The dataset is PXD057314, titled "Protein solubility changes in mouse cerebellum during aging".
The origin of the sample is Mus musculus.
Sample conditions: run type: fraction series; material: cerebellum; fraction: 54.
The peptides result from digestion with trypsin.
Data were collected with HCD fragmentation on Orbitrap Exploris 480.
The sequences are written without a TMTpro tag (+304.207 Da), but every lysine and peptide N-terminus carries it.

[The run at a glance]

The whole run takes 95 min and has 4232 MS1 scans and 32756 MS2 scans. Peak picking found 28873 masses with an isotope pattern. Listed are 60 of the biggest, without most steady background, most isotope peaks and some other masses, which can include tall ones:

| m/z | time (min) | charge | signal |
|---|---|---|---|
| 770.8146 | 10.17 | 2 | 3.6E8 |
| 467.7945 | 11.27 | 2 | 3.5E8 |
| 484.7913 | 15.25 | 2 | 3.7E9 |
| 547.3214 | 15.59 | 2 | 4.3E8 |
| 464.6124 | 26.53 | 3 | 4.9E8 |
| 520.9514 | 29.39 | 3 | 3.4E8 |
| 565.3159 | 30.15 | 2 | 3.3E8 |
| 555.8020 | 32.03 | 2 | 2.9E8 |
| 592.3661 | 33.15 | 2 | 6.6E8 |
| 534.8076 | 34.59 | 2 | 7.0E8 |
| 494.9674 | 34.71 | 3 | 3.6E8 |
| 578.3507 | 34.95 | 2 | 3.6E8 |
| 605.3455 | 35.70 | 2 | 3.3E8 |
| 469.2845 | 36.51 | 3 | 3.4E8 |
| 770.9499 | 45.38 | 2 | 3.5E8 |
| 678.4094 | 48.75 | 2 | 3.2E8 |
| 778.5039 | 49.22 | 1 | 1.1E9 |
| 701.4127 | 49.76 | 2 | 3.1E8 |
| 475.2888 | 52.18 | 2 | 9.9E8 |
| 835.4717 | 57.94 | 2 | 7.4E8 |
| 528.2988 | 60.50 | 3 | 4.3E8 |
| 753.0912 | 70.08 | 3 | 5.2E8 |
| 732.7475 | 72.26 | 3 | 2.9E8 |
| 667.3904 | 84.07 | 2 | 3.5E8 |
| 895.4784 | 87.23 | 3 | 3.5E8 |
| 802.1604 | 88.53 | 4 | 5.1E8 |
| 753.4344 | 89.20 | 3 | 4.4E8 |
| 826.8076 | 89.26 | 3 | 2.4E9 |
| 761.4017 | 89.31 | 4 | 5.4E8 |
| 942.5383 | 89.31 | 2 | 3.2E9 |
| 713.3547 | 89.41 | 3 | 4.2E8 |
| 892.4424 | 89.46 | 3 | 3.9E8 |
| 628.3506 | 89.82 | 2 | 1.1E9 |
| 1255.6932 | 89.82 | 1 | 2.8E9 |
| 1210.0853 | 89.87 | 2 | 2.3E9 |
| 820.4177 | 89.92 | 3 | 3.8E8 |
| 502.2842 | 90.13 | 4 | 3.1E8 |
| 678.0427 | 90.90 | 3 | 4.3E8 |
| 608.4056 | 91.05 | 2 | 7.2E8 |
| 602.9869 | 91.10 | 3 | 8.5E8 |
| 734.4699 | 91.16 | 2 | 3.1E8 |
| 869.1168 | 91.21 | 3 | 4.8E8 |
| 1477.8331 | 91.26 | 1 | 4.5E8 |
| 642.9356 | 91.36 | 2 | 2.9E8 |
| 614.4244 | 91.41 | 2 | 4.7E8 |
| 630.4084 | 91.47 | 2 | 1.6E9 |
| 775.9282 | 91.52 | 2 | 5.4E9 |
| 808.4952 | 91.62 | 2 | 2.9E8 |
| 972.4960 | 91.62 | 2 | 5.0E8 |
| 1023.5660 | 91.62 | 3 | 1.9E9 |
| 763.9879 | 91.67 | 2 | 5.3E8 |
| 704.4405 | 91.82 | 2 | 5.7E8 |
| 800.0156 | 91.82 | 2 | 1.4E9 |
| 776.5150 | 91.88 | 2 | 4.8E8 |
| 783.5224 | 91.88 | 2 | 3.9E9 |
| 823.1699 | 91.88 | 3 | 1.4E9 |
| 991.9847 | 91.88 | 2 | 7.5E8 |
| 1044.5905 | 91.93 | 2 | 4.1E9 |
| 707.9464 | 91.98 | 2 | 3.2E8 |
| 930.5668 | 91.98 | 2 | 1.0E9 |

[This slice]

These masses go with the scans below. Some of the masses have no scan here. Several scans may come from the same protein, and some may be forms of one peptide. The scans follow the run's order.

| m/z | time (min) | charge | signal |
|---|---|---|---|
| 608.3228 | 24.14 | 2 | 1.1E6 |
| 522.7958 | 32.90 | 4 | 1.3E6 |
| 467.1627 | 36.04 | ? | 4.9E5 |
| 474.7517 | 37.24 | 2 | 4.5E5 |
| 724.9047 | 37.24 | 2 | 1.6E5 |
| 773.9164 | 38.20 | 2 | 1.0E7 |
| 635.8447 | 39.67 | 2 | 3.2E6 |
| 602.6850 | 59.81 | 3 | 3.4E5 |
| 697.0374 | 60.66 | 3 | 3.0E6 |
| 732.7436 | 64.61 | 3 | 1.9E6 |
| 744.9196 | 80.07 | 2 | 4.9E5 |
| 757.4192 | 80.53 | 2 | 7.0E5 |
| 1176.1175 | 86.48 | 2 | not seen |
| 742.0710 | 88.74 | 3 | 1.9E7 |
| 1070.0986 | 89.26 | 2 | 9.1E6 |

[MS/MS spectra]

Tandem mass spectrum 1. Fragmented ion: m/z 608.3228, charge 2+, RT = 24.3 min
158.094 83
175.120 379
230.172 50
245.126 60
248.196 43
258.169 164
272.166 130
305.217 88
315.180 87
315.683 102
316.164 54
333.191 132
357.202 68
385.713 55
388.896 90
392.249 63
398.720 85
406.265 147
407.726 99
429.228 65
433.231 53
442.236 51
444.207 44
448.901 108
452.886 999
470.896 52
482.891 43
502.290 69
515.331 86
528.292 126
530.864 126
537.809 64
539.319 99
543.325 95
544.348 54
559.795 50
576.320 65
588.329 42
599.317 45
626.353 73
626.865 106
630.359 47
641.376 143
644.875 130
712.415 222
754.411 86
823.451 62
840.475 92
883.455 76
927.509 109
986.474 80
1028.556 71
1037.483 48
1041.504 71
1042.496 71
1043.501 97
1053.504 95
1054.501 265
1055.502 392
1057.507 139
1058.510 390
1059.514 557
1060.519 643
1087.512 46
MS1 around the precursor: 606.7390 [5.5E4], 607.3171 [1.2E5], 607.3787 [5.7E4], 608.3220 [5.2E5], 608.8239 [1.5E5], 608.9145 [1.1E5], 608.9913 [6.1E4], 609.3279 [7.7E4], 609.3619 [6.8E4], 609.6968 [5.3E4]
Plausible peptides:
  SFSQEASR (prob. 99%)
Source protein: F-actin-uncapping protein LRRC16A (Carmil1, Q6EDY6)
Annotation:
y1-17 158.09
y1 175.12
y2-17 245.13
tag ion 305.22
y3-18 315.18
y3-17 316.16
y3 333.19
b1 392.25
b2 539.32
prec-18(2+) 599.32
b3 626.35
b4 754.41
b5 883.46

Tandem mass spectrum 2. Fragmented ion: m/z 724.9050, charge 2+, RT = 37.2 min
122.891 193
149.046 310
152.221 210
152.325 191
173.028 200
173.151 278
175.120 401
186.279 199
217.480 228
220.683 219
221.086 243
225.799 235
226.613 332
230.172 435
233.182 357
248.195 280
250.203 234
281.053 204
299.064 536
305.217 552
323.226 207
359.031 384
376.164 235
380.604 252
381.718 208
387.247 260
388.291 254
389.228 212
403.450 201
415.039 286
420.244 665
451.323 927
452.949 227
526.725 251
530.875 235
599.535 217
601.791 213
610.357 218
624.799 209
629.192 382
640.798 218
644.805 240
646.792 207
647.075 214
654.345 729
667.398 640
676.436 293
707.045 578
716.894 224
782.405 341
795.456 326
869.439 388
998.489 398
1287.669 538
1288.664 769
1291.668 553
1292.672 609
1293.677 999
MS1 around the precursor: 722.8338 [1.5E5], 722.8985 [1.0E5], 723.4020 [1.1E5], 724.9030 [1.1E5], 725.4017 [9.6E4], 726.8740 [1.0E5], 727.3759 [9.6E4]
Plausible peptides:
  DYAQSEK (prob. 95%)
Source protein: E3 ubiquitin-protein ligase TTC3 (Ttc3, O88196)
Annotation:
tag ion 305.22
y4-18(2+) 389.23
b1 420.24
y1 451.32
b3 654.35
y3 667.40
b4 782.41
y4 795.46
b5 869.44
b6 998.49

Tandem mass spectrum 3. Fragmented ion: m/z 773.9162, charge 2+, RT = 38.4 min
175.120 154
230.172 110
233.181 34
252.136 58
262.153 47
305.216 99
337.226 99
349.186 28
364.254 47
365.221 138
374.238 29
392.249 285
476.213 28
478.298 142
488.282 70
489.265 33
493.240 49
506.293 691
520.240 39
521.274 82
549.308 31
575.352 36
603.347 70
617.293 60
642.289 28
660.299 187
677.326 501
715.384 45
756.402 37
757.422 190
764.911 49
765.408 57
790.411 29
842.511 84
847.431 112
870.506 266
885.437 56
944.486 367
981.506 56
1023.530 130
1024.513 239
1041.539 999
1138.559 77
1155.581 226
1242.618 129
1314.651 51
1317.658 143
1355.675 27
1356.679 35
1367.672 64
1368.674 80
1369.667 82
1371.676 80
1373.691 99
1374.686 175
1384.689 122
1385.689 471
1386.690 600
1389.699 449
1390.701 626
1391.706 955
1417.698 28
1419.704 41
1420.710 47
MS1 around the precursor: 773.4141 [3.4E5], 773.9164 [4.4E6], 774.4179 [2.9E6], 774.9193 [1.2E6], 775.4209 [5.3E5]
Plausible peptides:
  SNPPGIPSSGSSR (prob. 99%)
Source protein: Zinc finger C2HC domain-containing protein 1A (Zc2hc1a, Q8BJH1)
Annotation:
y1 175.12
internal PPG 252.14
y2 262.15
tag ion 305.22
y3 349.19
a1 364.25
internal PPGI 365.22
b1 392.25
y5-17 476.21
a2 478.30
b2-18 488.28
b2-17 489.27
y5 493.24
b2 506.29
y11(2+) 521.27
internal PPGIPS 549.31
a3 575.35
b3 603.35
y7-17 660.30
y7 677.33
b5 757.42
prec-18(2+) 764.91
prec-17(2+) 765.41
y8 790.41
a6 842.51
y9 847.43
b6 870.51
y10 944.49
y11-18 1023.53
y11-17 1024.51
y11 1041.54
y12-17 1138.56
y12 1155.58
b12-17 1355.68
b12-17 13C 1356.68

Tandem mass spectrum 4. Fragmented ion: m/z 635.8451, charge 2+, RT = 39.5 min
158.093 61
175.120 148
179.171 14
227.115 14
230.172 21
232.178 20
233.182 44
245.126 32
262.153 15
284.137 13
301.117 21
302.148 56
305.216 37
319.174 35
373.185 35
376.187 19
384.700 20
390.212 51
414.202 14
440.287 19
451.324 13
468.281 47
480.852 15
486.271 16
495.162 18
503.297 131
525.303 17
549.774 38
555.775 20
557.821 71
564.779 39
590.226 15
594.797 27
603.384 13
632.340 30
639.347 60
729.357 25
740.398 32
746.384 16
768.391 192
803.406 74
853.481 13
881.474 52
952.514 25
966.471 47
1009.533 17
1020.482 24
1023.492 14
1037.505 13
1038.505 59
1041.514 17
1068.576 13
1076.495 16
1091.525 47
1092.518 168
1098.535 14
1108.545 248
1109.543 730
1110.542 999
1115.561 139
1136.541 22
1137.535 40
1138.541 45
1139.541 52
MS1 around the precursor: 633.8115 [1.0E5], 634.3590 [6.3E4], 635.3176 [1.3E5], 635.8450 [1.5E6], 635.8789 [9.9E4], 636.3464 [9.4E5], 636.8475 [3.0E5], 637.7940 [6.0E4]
Plausible peptides:
  YGNELAGSR (prob. 99%)
Source protein: Testican-1 (Spock1, Q62288)
Annotation:
y1-17 158.09
y1 175.12
y2-17 245.13
y2 262.15
internal GNE 301.12
y3-17 302.15
tag ion 305.22
y3 319.17
y4-17 373.19
y4 390.21
internal GNEL 414.20
a1 440.29
b1 468.28
y5-17 486.27
y5 503.30
b2 525.30
y6 632.34
b3 639.35
y7-17 729.36
a4 740.40
y7 746.38
b4 768.39
y8 803.41
a5 853.48
b5 881.47
b6 952.51
b7 1009.53

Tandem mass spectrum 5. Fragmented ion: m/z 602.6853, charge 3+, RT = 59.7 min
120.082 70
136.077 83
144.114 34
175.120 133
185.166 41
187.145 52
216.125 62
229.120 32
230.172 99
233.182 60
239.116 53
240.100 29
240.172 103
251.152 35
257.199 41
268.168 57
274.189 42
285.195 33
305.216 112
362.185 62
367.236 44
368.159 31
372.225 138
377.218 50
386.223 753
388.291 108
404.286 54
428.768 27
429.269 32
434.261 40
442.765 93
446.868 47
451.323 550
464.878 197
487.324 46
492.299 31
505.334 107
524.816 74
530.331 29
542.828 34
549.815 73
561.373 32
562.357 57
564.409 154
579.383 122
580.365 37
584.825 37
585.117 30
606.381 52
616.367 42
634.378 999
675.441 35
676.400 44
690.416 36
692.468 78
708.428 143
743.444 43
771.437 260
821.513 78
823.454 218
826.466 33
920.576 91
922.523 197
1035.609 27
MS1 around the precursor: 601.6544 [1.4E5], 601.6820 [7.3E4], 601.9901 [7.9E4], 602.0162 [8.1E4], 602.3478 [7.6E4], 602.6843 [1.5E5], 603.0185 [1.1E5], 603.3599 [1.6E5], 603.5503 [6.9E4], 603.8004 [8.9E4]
Plausible peptides:
  VTEHIVDEQK (prob. 99%)
Source protein: E3 ubiquitin-protein ligase TTC3 (Ttc3, O88196)
Annotation:
internal HI 251.15
tag ion 305.22
internal TEH 368.16
b4-18(2+) 377.22
b4(2+) 386.22
b1 404.29
b5(2+) 442.77
y1 451.32
b2-18 487.32
b6(2+) 492.30
b2 505.33
b7(2+) 549.82
y2-18 561.37
y2-17 562.36
y2 579.38
a3 606.38
b3-18 616.37
b3 634.38
y3-18 690.42
y3 708.43
a4 743.44
b4 771.44
y4 823.45
y5 922.52
y6 1035.61

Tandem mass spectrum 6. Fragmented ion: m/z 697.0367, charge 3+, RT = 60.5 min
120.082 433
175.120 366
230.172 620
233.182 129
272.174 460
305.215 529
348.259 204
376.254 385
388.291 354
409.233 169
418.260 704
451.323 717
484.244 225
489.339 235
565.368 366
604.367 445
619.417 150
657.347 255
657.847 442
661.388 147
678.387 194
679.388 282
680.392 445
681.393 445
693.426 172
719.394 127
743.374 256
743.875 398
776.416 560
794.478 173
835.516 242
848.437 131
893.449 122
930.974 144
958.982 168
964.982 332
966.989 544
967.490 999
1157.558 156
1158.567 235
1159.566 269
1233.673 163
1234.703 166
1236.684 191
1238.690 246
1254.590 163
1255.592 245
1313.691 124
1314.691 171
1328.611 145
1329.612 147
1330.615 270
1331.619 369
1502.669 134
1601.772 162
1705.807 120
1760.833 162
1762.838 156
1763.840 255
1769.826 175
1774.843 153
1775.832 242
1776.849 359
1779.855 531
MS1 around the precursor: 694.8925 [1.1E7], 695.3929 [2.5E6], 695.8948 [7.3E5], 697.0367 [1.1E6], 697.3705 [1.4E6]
Plausible peptides:
  ALDGDFSEDNRNK (prob. 99%)
Source protein: Talin-2 (Tln2, Q71LX4)
Annotation:
imm(F) 120.08
tag ion 305.22
a1 348.26
b1 376.25
y4(2+) 418.26
y1 451.32
b2 489.34
y2 565.37
b3 604.37
y8(2+) 657.35
b4 661.39
y10(2+) 743.37
y10(2+) 13C 743.88
b5 776.42
y4 835.52
b9 1254.59
b9 13C 1255.59
y8 1313.69
y8 13C 1314.69

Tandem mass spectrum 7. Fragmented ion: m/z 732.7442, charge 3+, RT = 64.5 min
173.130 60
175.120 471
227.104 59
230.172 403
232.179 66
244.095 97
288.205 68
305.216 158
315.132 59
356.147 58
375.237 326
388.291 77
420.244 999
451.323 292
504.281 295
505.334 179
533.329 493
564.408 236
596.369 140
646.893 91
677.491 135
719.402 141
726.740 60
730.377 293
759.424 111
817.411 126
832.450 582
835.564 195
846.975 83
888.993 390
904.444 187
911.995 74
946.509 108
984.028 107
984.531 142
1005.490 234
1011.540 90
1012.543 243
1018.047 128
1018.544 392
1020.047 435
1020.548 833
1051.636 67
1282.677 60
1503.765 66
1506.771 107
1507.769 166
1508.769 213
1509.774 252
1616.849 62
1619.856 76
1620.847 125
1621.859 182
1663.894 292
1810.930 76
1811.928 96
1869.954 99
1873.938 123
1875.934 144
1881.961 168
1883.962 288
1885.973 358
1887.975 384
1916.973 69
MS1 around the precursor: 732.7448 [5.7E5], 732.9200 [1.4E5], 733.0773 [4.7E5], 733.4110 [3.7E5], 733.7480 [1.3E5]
Plausible peptides:
  DIPEKTSSPEESIR (prob. 99%)
Source protein: Talin-2 (Tln2, Q71LX4)
Annotation:
y1 175.12
internal PE 227.10
y2 288.21
tag ion 305.22
internal PEE 356.15
y3 375.24
b1 420.24
y4 504.28
a2 505.33
b2 533.33
b5(2+) 596.37
b6(2+) 646.89
y10(2+) 719.40
prec-18(3+) 726.74
y6 730.38
b4 759.42
y7 817.41
y12(2+) 832.45
b10(2+) 846.98
y13(2+) 888.99
y8 904.44
y9 1005.49
y12 1663.89

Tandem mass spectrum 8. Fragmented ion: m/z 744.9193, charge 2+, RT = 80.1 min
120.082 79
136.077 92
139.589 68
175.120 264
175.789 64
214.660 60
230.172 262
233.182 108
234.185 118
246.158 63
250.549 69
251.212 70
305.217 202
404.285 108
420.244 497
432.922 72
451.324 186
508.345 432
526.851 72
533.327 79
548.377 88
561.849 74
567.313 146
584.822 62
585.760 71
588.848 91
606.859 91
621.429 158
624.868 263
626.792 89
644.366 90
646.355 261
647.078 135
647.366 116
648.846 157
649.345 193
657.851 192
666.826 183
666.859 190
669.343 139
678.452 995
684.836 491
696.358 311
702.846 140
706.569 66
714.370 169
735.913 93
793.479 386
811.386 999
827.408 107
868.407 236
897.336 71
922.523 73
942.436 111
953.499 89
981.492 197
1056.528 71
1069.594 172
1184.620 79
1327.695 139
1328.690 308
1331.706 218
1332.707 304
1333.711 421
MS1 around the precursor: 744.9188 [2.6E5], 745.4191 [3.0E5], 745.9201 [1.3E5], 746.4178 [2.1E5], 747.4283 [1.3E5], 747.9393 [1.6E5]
Plausible peptides:
  DFEDGIGK (prob. 99%)
Source protein: Carnitine O-palmitoyltransferase 2, mitochondrial (Cpt2, Q3UDA8)
Annotation:
imm(F) 120.08
tag ion 305.22
b1 420.24
y1 451.32
y2 508.35
b2 567.31
y3 621.43
y4 678.45
b3 696.36
prec-18(2+) 735.91
y5 793.48
b4 811.39
b5 868.41
y6 922.52
a6 953.50
b6 981.49
y7 1069.59

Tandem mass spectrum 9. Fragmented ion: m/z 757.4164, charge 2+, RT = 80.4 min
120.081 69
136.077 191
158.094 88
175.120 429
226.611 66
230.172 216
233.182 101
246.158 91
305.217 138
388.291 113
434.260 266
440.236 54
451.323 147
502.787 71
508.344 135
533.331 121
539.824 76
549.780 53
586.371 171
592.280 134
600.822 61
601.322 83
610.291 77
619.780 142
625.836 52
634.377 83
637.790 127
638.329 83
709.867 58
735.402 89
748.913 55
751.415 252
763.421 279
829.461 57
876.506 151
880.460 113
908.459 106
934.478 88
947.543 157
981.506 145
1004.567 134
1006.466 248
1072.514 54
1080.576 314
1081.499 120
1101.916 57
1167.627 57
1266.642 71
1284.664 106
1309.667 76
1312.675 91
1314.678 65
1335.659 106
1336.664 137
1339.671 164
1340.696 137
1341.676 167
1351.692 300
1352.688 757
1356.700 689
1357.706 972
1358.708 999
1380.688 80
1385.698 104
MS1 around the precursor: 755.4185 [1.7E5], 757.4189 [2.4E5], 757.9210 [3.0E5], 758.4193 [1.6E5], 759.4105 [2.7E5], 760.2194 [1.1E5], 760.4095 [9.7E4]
Plausible peptides:
  EVTELAGYTAR (prob. 99%)
Source protein: ATP-binding cassette sub-family D member 1 (Abcd1, P48410)
Annotation:
imm(Y) 136.08
y1-17 158.09
y1 175.12
y2 246.16
tag ion 305.22
b1 434.26
b2 533.33
b3 634.38
y6 638.33
y7 751.42
b4 763.42
b5 876.51
y8 880.46
b6 947.54
y9 981.51
b7 1004.57
y10 1080.58
b8 1167.63

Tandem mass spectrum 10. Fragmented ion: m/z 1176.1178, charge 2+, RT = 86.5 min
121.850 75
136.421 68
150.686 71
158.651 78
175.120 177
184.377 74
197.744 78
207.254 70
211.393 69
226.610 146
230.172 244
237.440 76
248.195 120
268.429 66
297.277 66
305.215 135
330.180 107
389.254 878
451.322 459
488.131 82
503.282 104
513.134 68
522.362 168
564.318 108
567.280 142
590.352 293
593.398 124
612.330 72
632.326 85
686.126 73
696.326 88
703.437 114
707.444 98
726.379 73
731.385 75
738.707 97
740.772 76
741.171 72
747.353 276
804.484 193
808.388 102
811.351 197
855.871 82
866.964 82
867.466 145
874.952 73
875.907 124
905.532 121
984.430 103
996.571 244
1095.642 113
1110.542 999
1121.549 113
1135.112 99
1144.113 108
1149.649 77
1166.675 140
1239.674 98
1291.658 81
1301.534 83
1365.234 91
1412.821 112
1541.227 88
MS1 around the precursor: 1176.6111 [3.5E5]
Plausible peptides:
  M[Oxidation]DENEFVAVTSTNAAK (prob. 95%)
Source protein: Dihydropyrimidinase-related protein 4 (Dpysl4, O35098)
Annotation:
tag ion 305.22
y1 451.32
b2-64 503.28
y2 522.36
b2 567.28
y3 593.40
b3-64 632.33
b3 696.33
y4 707.44
y7 996.57
y8 1095.64
b7-64 1121.55
prec-64(2+) 1144.11
y9-17 1149.65
y9 1166.68
b9-64 1291.66
y11 1412.82

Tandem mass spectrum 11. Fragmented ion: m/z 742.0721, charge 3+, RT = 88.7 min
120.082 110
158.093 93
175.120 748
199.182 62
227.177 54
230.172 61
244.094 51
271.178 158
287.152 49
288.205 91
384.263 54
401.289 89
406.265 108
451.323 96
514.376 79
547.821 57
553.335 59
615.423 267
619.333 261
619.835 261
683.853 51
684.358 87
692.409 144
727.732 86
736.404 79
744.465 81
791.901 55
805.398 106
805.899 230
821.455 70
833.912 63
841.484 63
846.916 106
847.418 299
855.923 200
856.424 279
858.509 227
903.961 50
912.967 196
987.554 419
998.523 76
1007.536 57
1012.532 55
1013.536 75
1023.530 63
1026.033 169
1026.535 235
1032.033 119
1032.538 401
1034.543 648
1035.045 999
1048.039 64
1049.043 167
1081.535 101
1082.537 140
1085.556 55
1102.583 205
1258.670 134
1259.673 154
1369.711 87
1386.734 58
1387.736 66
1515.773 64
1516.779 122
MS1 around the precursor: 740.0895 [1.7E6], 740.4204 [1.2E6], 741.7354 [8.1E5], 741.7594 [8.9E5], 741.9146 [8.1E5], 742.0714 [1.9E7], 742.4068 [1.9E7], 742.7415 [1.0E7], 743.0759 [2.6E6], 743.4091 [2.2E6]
Plausible peptides:
  TFREQGVDENETLLLR (prob. 99%)
Source protein: Talin-2 (Tln2, Q71LX4)
Annotation:
imm(F) 120.08
y1-17 158.09
y1 175.12
internal LL-28 199.18
internal LL 227.18
internal EN 244.09
y2-17 271.18
y2 288.21
y3-17 384.26
y3 401.29
b1 406.27
y4 514.38
b2 553.34
y5 615.42
b8(2+) 619.33
b8(2+) 13C 619.84
b9(2+) 683.85
b3-17 692.41
prec-17(3+) 736.40
y6 744.47
b11(2+) 805.40
b4-17 821.46
y7-17 841.48
b12-18(2+) 846.92
b12(2+) 855.92
b12(2+) 13C 856.42
y7 858.51
y8 987.55
y9-17 1085.56
y9 1102.58
y11 1258.67
y11 13C 1259.67
y12-17 1369.71
y12 1386.73
y12 13C 1387.74
y13 1515.77

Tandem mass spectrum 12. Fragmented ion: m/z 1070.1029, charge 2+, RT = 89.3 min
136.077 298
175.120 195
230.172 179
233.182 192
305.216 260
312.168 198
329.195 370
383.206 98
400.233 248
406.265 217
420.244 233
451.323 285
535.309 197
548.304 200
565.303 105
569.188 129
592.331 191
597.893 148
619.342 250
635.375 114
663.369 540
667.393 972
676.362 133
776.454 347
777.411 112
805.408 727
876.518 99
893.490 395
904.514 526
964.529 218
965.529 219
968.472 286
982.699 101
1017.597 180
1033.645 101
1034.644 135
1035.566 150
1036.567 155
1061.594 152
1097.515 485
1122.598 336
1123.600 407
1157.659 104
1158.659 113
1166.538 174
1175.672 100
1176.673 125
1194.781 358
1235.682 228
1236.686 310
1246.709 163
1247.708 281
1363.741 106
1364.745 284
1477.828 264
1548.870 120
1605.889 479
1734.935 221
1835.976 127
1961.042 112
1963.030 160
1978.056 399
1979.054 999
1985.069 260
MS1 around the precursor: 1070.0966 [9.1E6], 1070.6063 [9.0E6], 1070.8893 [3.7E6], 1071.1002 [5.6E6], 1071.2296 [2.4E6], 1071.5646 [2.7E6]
Plausible peptides:
  TEGALQISAAPEPAVAPGR (prob. 99%)
Source protein: SH3 and multiple ankyrin repeat domains protein 2 (Shank2, Q80Z38)
Annotation:
y1 175.12
tag ion 305.22
y3-17 312.17
y3 329.20
y4-17 383.21
y4 400.23
b1 406.27
b2 535.31
internal PEPAVA 565.30
b3 592.33
a4 635.38
b4 663.37
y7 667.39
b5 776.45
a6 876.52
y9 893.49
b6 904.51
y10 964.53
y10 13C 965.53
b7 1017.60
y11 1035.57
y11 13C 1036.57
prec-17(2+) 1061.59
y12 1122.60
y12 13C 1123.60
b9-18 1157.66
b9-18 13C 1158.66
b9 1175.67
b9 13C 1176.67
y13 1235.68
y13 13C 1236.69
b10 1246.71
y14 1363.74

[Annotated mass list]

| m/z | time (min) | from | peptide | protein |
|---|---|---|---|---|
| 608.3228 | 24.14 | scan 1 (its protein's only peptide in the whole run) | SFSQEASR | Carmil1 (rests on one peptide) |
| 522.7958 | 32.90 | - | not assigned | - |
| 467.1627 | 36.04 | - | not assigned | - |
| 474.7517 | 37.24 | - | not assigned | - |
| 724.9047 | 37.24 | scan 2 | DYAQSEK | Ttc3 |
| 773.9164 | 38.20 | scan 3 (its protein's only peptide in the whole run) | SNPPGIPSSGSSR | Zc2hc1a (rests on one peptide) |
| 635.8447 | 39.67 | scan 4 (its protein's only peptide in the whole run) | YGNELAGSR | Spock1 (rests on one peptide) |
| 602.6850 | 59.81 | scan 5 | VTEHIVDEQK | Ttc3 |
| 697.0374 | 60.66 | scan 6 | ALDGDFSEDNRNK | Tln2 |
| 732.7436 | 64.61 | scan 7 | DIPEKTSSPEESIR | Tln2 |
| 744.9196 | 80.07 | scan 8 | DFEDGIGK | Cpt2 |
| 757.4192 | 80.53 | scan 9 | EVTELAGYTAR | Abcd1 |
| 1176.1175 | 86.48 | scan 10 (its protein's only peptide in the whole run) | M[Oxidation]DENEFVAVTSTNAAK | Dpysl4 (rests on one peptide) |
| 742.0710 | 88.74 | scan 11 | TFREQGVDENETLLLR | Tln2 |
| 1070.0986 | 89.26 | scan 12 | TEGALQISAAPEPAVAPGR | Shank2 |

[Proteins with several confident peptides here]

- Scans 2 and 5: 2 peptides of E3 ubiquitin-protein ligase TTC3 (Ttc3, O88196). These scans cover residues 54-60 and 1867-1876 of its 1979 residues.
- Scans 6, 7 and 11: 3 peptides of Talin-2 (Tln2, Q71LX4). These scans cover residues 181-196, 1548-1560 and 2076-2089 of its 2375 residues.